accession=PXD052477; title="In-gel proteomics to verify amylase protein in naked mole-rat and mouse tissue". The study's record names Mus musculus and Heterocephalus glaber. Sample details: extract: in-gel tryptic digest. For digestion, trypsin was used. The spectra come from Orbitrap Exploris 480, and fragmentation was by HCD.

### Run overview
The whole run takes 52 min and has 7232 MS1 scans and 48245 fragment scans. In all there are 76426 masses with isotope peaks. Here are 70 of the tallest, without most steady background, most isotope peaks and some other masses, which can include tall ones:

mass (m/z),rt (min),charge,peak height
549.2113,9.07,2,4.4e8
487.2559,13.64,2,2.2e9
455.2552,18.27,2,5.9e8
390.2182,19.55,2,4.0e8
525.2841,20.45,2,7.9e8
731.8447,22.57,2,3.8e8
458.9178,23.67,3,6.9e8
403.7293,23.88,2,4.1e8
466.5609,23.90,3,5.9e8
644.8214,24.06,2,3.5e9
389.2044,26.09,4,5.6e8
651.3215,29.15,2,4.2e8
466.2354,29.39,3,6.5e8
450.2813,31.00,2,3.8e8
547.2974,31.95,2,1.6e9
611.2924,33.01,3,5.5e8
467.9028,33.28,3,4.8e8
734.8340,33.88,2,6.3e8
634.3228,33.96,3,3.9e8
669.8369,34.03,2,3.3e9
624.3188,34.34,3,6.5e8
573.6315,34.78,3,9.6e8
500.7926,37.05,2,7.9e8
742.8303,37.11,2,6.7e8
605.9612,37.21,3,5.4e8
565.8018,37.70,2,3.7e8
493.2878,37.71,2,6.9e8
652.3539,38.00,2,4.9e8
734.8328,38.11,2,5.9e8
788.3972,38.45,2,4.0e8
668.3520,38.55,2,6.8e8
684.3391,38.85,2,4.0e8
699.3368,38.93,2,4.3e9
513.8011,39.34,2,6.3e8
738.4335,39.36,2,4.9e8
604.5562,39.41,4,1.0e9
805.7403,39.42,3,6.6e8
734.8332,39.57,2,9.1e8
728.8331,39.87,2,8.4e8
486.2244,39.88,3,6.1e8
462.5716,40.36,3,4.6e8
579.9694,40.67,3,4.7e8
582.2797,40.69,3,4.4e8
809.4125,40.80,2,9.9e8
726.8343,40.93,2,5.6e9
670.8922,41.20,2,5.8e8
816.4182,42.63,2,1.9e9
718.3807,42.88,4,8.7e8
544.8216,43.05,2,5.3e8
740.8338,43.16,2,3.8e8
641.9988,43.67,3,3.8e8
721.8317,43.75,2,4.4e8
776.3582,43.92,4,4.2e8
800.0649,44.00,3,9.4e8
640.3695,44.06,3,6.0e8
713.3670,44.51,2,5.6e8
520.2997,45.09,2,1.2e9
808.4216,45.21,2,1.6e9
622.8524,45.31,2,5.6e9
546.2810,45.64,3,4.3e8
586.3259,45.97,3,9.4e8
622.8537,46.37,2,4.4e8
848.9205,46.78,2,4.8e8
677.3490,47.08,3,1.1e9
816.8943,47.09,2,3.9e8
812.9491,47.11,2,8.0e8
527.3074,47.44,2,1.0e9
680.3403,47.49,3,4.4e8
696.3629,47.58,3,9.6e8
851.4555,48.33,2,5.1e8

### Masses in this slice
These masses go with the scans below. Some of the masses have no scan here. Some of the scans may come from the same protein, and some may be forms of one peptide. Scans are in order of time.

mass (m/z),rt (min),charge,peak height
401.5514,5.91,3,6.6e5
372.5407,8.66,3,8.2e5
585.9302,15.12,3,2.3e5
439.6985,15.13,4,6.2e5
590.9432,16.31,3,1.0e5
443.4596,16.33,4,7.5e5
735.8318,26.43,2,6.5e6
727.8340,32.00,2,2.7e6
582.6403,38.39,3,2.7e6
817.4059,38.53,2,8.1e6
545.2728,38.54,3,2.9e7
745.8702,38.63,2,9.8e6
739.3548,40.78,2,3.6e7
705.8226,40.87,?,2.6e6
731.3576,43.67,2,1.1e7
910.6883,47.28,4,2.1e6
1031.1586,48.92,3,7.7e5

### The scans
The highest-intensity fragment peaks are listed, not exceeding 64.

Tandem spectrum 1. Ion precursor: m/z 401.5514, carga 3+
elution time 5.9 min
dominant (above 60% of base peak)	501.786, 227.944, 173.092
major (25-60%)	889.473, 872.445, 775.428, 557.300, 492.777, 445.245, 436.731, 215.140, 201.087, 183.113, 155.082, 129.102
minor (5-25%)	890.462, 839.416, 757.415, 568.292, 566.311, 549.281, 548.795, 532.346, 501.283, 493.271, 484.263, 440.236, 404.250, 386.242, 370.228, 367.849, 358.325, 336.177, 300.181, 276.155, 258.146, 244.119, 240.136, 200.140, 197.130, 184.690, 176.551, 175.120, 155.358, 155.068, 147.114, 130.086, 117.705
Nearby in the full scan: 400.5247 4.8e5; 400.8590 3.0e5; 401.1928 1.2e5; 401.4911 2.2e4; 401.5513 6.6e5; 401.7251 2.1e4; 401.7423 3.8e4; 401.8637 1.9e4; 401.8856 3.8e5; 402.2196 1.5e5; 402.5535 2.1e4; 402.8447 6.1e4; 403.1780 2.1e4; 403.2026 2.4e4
Interpretation: AELNNEKKEK
Match confidence: confident, 99%
Interpreted peaks: {"y1-H2O": 129.102, "y1-NH3": 130.086, "y1": 147.114, "a2": 173.092, "b2": 201.087, "y2-H2O": 258.146, "y2": 276.155, "y3-H2O": 386.242, "y3": 404.250, "y7-NH3++": 436.731, "y7++": 445.245, "y8-H2O++": 492.777, "y8-NH3++": 493.271, "y8++": 501.786, "y4": 532.346, "y9-H2O++": 557.300, "y9++": 566.311, "y6-H2O": 757.415, "y6": 775.428, "y7-NH3": 872.445, "y7": 889.473}

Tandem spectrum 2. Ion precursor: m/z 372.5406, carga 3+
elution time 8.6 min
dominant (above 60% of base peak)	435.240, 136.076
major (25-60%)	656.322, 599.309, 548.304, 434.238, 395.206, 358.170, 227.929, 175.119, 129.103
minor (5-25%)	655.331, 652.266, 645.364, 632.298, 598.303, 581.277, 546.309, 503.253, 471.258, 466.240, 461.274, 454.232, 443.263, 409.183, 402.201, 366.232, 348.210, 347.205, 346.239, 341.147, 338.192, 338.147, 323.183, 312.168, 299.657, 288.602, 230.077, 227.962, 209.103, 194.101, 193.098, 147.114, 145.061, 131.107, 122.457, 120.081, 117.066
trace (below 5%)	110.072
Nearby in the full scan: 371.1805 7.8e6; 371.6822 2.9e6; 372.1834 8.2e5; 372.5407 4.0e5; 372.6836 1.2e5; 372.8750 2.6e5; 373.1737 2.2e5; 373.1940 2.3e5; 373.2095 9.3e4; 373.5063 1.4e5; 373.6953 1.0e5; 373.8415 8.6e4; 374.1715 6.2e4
Interpretation: KGGDLPSDKAK
Match confidence: confident, 99%
Interpreted peaks: {"y1-H2O": 129.103, "y1": 147.114, "int. GGD": 230.077, "y6++": 323.183, "b4-NH3": 341.147, "y3": 346.239, "b4": 358.170, "int. SDKA": 402.201, "y4-H2O": 443.263, "b5-NH3": 454.232, "y4": 461.274, "b5": 471.258, "y5": 548.304, "y6": 645.364, "b7": 655.331}
Probably co-isolated: AHEAQDAGYR [z=3] - y1 175.119, b2 209.103, b3 338.147, y3 395.206, b4 409.183, y4 466.240, b6 652.266

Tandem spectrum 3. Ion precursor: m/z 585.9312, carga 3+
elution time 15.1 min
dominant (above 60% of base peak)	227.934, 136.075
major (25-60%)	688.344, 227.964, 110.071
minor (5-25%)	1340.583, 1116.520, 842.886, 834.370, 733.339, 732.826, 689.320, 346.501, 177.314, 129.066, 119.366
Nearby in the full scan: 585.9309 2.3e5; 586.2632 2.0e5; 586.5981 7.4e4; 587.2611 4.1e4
Interpretation: AGYSSSSHQYPSGYHK
Match confidence: probable, 90%
Interpreted peaks: {"Imm-H": 110.071, "b2": 129.066, "Imm-Y": 136.075, "y6": 688.344, "y12++": 689.320, "y13++": 732.826, "y7-NH3": 834.370, "y15++": 842.886, "y9": 1116.520}

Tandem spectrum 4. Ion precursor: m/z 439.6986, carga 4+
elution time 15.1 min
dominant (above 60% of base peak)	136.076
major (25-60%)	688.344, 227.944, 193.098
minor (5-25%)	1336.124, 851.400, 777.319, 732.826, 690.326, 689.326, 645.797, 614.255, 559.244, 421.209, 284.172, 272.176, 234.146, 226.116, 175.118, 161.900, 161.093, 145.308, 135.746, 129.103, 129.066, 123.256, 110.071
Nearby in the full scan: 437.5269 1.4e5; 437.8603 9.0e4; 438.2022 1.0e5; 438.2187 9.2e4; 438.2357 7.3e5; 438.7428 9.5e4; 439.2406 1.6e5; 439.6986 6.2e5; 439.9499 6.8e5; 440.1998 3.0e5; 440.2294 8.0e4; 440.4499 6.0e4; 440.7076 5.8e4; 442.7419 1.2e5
The same neutral mass as scan 3, in a different charge state and at about the same time. The peaks in common include that scan's b2, y6 and y13++.
Interpretation: AGYSSSSHQYPSGYHK
Match confidence: confident, 99%
Interpreted peaks: {"Imm-H": 110.071, "b2": 129.066, "y1-H2O": 129.103, "Imm-Y": 136.076, "y2": 284.172, "y11++": 645.797, "y6": 688.344, "y13++": 732.826, "b8": 777.319, "y7": 851.400}

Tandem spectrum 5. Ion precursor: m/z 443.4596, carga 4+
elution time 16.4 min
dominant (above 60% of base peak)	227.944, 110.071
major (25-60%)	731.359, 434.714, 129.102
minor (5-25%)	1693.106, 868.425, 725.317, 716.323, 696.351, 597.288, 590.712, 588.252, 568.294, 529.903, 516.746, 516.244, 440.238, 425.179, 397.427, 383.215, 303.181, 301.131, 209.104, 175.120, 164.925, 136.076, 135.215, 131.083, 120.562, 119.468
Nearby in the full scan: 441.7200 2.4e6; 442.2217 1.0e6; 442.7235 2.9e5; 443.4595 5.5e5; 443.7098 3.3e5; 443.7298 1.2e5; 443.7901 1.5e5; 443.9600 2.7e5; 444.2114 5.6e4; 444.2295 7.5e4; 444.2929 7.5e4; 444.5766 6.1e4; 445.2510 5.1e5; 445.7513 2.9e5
Interpretation: LAHSAEMYHYQHQR
Match confidence: confident, 99%
Interpreted peaks: {"Imm-H": 110.071, "Imm-Y": 136.076, "y1": 175.120, "int. AH": 209.104, "int. YH": 301.131, "y2": 303.181, "y12++++": 397.427, "int. HSAE": 425.179, "y6++": 434.714, "y3": 440.238, "y7++": 516.244, "y7++ isotope": 516.746, "y4": 568.294, "y11-H2O++": 716.323, "y11++": 725.317, "y5": 731.359, "y6": 868.425}

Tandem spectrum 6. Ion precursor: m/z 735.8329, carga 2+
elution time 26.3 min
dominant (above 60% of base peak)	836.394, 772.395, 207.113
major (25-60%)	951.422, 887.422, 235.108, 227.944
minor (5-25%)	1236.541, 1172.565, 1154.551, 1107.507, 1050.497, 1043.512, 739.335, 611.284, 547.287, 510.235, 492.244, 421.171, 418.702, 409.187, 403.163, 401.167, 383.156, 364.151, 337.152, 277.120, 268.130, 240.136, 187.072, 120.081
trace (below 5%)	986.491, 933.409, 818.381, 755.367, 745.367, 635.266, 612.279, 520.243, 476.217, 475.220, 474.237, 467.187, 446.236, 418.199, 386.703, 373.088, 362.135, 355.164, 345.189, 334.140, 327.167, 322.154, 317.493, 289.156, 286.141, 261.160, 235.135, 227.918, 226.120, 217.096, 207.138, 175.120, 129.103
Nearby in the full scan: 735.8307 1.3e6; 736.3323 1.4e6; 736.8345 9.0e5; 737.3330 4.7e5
Interpretation: SFEGVDPQTTSM[Oxidation]R
Match confidence: confident, 99%
Interpreted peaks: {"Imm-F": 120.081, "y1": 175.120, "int. EG": 187.072, "a2": 207.113, "b2-H2O": 217.096, "int. PQ": 226.120, "b2": 235.108, "int. EGV-H2O": 268.130, "int. FE": 277.120, "int. EGV": 286.141, "y2": 322.154, "int. PQT": 327.167, "int. FEG": 334.140, "y3-CH4SO": 345.189, "b3": 364.151, "y7-CH4SO++": 386.703, "int. EGVD": 401.167, "b4-H2O": 403.163, "y3": 409.187, "y7++": 418.702, "b4": 421.171, "y4-CH4SO": 446.236, "y8++": 476.217, "a5": 492.244, "y4": 510.235, "b5": 520.243, "y5-CH4SO": 547.287, "y5": 611.284, "b6": 635.266, "y6": 739.335, "y7-CH4SO": 772.395, "y7-H2O": 818.381, "y7": 836.394, "y8-CH4SO": 887.422, "y8-H2O": 933.409, "y8": 951.422, "y9-CH4SO": 986.491, "y10-CH4SO": 1043.512, "y9": 1050.497, "y10": 1107.507, "y11": 1236.541}

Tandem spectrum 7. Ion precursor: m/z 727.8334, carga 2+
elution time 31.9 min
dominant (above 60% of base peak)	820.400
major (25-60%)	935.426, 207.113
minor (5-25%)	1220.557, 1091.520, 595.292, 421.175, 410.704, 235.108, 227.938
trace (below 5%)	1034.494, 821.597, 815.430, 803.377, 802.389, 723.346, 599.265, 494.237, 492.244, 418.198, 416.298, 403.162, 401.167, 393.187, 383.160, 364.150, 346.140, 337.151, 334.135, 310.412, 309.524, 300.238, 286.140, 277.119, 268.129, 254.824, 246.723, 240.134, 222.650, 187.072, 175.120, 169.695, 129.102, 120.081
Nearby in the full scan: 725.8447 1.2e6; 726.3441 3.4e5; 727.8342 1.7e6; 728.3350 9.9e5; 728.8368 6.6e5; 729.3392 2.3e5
Against scan 6, this peptide measures about 16.00 Da lighter. Shared peaks include that scan's b2, b3, b4 and y1. Shifted by that mass: that scan's y3 to 393.187, y4 to 494.237, y5 to 595.292, y6 to 723.346, y7 to 820.400.
Interpretation: SFEGVDPQTTSMR
Match confidence: confident, 99%
Interpreted peaks: {"Imm-F": 120.081, "y1": 175.120, "int. EG": 187.072, "a2": 207.113, "b2": 235.108, "int. EGV-H2O": 268.129, "int. FE": 277.119, "int. EGV": 286.140, "b3-H2O": 346.140, "b3": 364.150, "y3": 393.187, "int. EGVD": 401.167, "b4-H2O": 403.162, "y7++": 410.704, "b4": 421.175, "y4": 494.237, "y5": 595.292, "y6": 723.346, "y7-H2O": 802.389, "y7-NH3": 803.377, "y7": 820.400, "y8": 935.426, "y9": 1034.494, "y10": 1091.520, "y11": 1220.557}

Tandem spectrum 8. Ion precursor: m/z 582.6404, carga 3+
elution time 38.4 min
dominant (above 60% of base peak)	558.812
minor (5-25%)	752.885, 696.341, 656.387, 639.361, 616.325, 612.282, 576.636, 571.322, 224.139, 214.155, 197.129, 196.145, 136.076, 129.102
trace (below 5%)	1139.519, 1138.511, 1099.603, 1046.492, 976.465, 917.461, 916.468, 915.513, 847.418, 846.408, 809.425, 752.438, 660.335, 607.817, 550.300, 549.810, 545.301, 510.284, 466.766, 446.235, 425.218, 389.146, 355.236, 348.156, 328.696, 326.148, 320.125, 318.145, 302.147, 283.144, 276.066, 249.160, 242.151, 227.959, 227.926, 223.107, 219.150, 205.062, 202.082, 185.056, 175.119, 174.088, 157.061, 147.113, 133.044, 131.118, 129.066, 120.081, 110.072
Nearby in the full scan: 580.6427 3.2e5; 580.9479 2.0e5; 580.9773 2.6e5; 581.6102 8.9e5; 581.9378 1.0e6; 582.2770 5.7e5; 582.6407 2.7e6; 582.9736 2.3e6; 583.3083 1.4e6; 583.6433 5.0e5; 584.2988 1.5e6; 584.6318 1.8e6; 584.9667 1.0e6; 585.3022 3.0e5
Interpretation: QLIC[Carbamidomethyl]DPSYIPERVR
Match confidence: confident, 99%
Interpreted peaks: {"Imm-C(cam)": 133.044, "Imm-Y": 136.076, "y1": 175.119, "a2": 214.155, "b2-H2O": 224.139, "b2": 242.151, "int. C[Carbamidomethyl]D": 276.066, "y5++": 328.696, "int. PSY": 348.156, "b3": 355.236, "int. IC[Carbamidomethyl]D": 389.146, "y7++": 466.766, "y8++": 510.284, "y9-H2O++": 549.810, "y9-NH3++": 550.300, "y9++": 558.812, "parent-H2O+++": 576.636, "y10-NH3++": 607.817, "b5-H2O": 612.282, "y10++": 616.325, "y5-NH3": 639.361, "y5": 656.387, "y11++": 696.341, "y6-NH3": 752.438, "y12++": 752.885, "y13++": 809.425, "y7-NH3": 915.513, "y9-NH3": 1099.603}

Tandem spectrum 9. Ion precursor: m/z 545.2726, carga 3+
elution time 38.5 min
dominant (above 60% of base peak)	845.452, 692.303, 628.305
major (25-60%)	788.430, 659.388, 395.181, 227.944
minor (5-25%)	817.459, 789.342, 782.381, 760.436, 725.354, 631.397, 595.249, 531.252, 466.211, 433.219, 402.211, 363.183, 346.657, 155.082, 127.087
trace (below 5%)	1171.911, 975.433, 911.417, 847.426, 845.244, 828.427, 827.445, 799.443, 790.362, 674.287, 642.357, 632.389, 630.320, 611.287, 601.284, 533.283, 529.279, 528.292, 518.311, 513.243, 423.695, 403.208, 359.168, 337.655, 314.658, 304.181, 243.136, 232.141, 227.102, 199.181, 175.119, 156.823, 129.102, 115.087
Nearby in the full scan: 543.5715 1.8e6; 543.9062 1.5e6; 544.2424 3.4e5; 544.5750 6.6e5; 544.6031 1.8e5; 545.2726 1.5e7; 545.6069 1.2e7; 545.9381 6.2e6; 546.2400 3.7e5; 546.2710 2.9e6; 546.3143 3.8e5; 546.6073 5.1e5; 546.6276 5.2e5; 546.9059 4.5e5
Interpretation: RFELLEGPPESM[Oxidation]GR
Match confidence: confident, 99%
Interpreted peaks: {"int. GP-CO": 127.087, "int. GP": 155.082, "y1": 175.119, "int. PE": 227.102, "y2": 232.141, "int. EL": 243.136, "b2": 304.181, "y6-CH4SO++": 314.658, "y6-H2O++": 337.655, "y6++": 346.657, "y7-CH4SO++": 363.183, "y7++": 395.181, "y4-CH4SO": 402.211, "y8++": 423.695, "b3": 433.219, "y4": 466.211, "b4-H2O": 528.292, "b4-NH3": 529.279, "y5-CH4SO": 531.252, "y5": 595.249, "y6-CH4SO": 628.305, "a5": 631.397, "b5-NH3": 642.357, "b5": 659.388, "y6-H2O": 674.287, "y6": 692.303, "y7-CH4SO": 725.354, "a6": 760.436, "y8-CH4SO": 782.381, "b6": 788.430, "a7": 817.459, "b7-H2O": 827.445, "b7-NH3": 828.427, "b7": 845.452, "y9-CH4SO": 911.417, "y9": 975.433}

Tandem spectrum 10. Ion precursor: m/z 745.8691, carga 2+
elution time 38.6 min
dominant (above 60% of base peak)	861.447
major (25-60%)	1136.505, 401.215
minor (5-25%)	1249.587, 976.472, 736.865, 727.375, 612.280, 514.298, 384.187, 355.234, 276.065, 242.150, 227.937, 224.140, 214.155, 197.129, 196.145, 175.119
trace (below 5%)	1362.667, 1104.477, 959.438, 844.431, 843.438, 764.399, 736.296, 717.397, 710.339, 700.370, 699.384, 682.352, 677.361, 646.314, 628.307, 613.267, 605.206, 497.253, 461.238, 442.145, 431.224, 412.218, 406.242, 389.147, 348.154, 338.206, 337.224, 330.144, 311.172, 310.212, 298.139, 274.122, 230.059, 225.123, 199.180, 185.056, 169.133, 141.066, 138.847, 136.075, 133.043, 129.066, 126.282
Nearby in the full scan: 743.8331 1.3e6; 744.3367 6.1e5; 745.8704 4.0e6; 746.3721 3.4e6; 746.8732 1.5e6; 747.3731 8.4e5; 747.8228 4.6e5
Against scan 8, this peptide measures about 255.18 Da lighter. Recurring here: scan 8's b2, b3 and y1. Shifted by that mass, divided by the ion's charge: that scan's y5 to 401.215 (y3 here), y9++ to 431.224 (y7++ here).
Interpretation: QLIC[Carbamidomethyl]DPSYIPER
Match confidence: confident, 99%
Interpreted peaks: {"Imm-C(cam)": 133.043, "Imm-Y": 136.075, "y1": 175.119, "a2": 214.155, "b2-H2O": 224.140, "b2-NH3": 225.123, "b2": 242.150, "int. IC[Carbamidomethyl]": 274.122, "int. C[Carbamidomethyl]D": 276.065, "int. PSY-H2O": 330.144, "b3-H2O": 337.224, "b3-NH3": 338.206, "int. PSY": 348.154, "b3": 355.234, "y3-NH3": 384.187, "int. IC[Carbamidomethyl]D": 389.147, "y3": 401.215, "y7++": 431.224, "int. PSYI": 461.238, "b4-H2O": 497.253, "y4": 514.298, "b5-H2O": 612.280, "b5-NH3": 613.267, "y5": 677.361, "parent-H2O++": 736.865, "y6": 764.399, "y7-H2O": 843.438, "y7": 861.447, "b8-H2O": 959.438, "y8": 976.472, "y9": 1136.505, "y10": 1249.587, "y11": 1362.667}

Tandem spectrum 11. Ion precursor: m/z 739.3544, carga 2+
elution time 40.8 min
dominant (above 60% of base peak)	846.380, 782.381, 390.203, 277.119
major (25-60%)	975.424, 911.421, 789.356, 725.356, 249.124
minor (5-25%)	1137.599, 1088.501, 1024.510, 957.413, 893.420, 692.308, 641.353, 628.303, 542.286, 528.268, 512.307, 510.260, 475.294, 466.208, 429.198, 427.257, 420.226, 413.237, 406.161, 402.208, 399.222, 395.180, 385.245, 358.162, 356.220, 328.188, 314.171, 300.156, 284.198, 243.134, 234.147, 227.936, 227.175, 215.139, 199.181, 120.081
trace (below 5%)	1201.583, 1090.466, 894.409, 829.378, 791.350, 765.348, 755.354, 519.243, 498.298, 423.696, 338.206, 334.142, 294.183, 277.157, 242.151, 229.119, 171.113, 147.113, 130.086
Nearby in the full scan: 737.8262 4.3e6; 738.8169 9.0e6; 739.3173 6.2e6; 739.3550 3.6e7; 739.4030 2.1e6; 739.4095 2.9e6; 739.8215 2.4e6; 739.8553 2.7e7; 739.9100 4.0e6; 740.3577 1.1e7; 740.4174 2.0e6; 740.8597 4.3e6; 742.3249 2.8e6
Against scan 9, the neutral mass is about 156.10 Da lighter. The peaks in common include scan 9's y4, y6, y7++, y8++ and y9. Moved by the same mass: scan 9's b3 to 277.119 (b2 here).
Interpretation: FELLEGPPESM[Oxidation]GR
Match confidence: confident, 99%
Interpreted peaks: {"Imm-F": 120.081, "int. LL-CO": 199.181, "int. EL-CO": 215.139, "int. LL": 227.175, "int. EL": 243.134, "a2": 249.124, "b2": 277.119, "int. LEG": 300.156, "int. ELL-H2O": 338.206, "int. ELL": 356.220, "b3": 390.203, "y7++": 395.180, "y4-CH4SO": 402.208, "int. LLEG": 413.237, "y8++": 423.696, "y4": 466.208, "y6-CH4SO": 628.303, "y6": 692.308, "y7-CH4SO": 725.356, "y8-CH4SO": 782.381, "y7": 789.356, "y8": 846.380, "y9-CH4SO": 911.421, "y9-H2O": 957.413, "y9": 975.424, "y10-CH4SO": 1024.510, "y10": 1088.501, "y11-CH4SO": 1137.599, "y11": 1201.583}

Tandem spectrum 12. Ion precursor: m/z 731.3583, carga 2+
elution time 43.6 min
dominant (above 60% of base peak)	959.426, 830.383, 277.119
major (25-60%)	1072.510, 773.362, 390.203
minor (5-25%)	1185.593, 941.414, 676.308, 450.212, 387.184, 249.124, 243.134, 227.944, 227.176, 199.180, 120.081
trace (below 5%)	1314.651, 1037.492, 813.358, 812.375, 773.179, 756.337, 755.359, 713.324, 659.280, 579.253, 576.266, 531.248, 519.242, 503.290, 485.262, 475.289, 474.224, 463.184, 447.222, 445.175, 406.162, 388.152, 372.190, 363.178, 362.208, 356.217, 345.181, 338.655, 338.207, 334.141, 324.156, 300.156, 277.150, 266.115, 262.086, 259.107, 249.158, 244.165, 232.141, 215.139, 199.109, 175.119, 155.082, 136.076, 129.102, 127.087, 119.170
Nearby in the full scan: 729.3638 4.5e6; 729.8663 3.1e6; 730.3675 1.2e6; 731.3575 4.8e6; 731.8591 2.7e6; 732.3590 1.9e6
Relative to scan 11, the neutral mass is about 15.99 Da lighter. The peaks in common include scan 11's b2 and b3. Moved by the same mass, divided by the ion's charge: that scan's y4 to 450.212, y6 to 676.308, y7 to 773.362, y7++ to 387.184, y8 to 830.383.
Interpretation: FELLEGPPESMGR
Match confidence: confident, 99%
Interpreted peaks: {"Imm-F": 120.081, "int. GP-CO": 127.087, "int. GP": 155.082, "y1": 175.119, "int. LL-CO": 199.180, "int. EL-CO": 215.139, "int. LL": 227.176, "y2": 232.141, "int. EL": 243.134, "a2": 249.124, "b2-H2O": 259.107, "b2": 277.119, "int. LEG": 300.156, "int. PPE": 324.156, "int. ELL-H2O": 338.207, "y6++": 338.655, "int. ELL": 356.217, "a3": 362.208, "y3": 363.178, "b3-H2O": 372.190, "y7++": 387.184, "b3": 390.203, "int. PESM": 445.175, "y4": 450.212, "a4": 475.289, "int. ELLE": 485.262, "b4": 503.290, "y5": 579.253, "y6-NH3": 659.280, "y6": 676.308, "y7-H2O": 755.359, "y7-NH3": 756.337, "y7": 773.362, "y8-H2O": 812.375, "y8-NH3": 813.358, "y8": 830.383, "y9-H2O": 941.414, "y9": 959.426, "y10": 1072.510, "y11": 1185.593}

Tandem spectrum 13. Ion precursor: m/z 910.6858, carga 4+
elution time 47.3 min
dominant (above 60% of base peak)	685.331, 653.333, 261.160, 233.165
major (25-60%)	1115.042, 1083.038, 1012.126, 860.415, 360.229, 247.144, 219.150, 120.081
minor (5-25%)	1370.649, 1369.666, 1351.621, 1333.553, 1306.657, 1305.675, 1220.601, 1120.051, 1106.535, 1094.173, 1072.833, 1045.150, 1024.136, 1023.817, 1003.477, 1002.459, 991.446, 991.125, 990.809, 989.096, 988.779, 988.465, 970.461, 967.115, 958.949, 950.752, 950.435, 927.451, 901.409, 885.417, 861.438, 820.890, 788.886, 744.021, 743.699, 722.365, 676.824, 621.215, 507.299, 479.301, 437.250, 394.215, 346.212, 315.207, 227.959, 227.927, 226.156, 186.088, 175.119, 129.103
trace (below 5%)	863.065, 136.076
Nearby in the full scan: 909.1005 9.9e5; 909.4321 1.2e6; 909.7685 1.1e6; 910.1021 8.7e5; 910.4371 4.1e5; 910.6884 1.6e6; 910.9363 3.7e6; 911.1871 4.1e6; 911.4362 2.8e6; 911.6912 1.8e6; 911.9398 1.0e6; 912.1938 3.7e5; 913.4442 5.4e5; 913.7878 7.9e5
Interpretation: FLVFVANFDENDPKSFEGVDPQTTSM[Oxidation]RDVYR
Match confidence: confident, 99%
Interpreted peaks: {"Imm-F": 120.081, "Imm-Y": 136.076, "y1": 175.119, "int. AN": 186.088, "int. VF-CO": 219.150, "int. PK": 226.156, "a2": 233.165, "int. VF": 247.144, "b2": 261.160, "int. VFV": 346.212, "b3": 360.229, "y3": 437.250, "a4": 479.301, "b4": 507.299, "y11-CH4SO++": 653.333, "y11-NH3++": 676.824, "y11++": 685.331, "y19+++": 743.699, "y14++": 820.890, "y22+++": 863.065, "y15++": 885.417, "y23+++": 901.409, "b16-NH3++": 927.451, "y24+++": 950.435, "y16++": 958.949, "y17-CH4SO++": 970.461, "y17++": 1002.459, "y26+++": 1012.126, "y27+++": 1045.150, "y19-CH4SO++": 1083.038, "y28+++": 1094.173, "y19-NH3++": 1106.535, "y19++": 1115.042, "y23++": 1351.621, "y11": 1369.666}

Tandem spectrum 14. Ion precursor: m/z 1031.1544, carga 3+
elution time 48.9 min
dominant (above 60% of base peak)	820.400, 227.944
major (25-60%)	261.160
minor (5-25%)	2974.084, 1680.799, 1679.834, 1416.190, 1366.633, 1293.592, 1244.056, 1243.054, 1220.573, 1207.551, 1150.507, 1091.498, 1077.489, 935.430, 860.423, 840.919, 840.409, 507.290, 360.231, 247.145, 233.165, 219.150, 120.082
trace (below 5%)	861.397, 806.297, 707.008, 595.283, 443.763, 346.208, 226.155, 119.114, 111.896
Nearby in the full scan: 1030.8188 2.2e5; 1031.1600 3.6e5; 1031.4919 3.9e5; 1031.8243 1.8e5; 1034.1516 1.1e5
Interpretation: FLVFVANFDENDPKSFEGVDPQTTSMR with an M+1 precursor
Match confidence: likely, 80%
Other candidates: FLVFVAN[Deamidated]FDENDPKSFEGVDPQTTSMR (unlikely, 10%); other (unlikely, 10%)
Deamidation and a 13C precursor both add about 1 Da.
Interpreted peaks for the leading candidate: {"Imm-F": 120.082, "int. VF-CO": 219.150, "int. PK": 226.155, "a2": 233.165, "int. VF": 247.145, "b2": 261.160, "b3": 360.231, "b4": 507.290, "y5": 595.283, "y7": 820.400, "y15++": 840.409, "y8": 935.430, "y10": 1091.498, "y20++": 1150.507, "y21++": 1207.551, "y11": 1220.573, "y22++": 1243.054, "y15": 1679.834}

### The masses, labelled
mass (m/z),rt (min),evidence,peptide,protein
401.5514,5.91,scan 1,AELNNEKKEK,Ap2b1
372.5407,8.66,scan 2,KGGDLPSDKAK,Nfasc
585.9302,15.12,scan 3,AGYSSSSHQYPSGYHK,Pak5
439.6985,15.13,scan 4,AGYSSSSHQYPSGYHK,Pak5
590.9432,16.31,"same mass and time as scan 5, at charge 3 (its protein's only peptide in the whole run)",LAHSAEMYHYQHQR,Npdc1 (rests on one peptide)
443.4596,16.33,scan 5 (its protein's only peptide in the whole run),LAHSAEMYHYQHQR,Npdc1 (rests on one peptide)
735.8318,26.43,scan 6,SFEGVDPQTTSM[Oxidation]R,GDI1
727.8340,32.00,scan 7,SFEGVDPQTTSMR,GDI1
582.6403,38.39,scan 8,QLIC[Carbamidomethyl]DPSYIPERVR,GDI1
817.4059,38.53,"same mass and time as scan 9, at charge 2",RFELLEGPPESM[Oxidation]GR,GDI1
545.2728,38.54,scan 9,RFELLEGPPESM[Oxidation]GR,GDI1
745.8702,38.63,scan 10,QLIC[Carbamidomethyl]DPSYIPER,GDI1
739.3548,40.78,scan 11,FELLEGPPESM[Oxidation]GR,GDI1
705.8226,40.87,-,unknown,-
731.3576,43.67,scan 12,FELLEGPPESMGR,GDI1
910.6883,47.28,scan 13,FLVFVANFDENDPKSFEGVDPQTTSM[Oxidation]RDVYR,GDI1
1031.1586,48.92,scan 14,FLVFVANFDENDPKSFEGVDPQTTSMR with an M+1 precursor (uncertain),GDI1

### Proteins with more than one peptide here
- Scans 6, 7, 8, 9, 10, 11, 12, 13 and 14: 7 peptides of Rab GDP dissociation inhibitor (GDI1, A0A0P6JFZ8, Heterocephalus glaber). These scans cover residues 55-68, 143-173 and 279-292 of its 447 residues.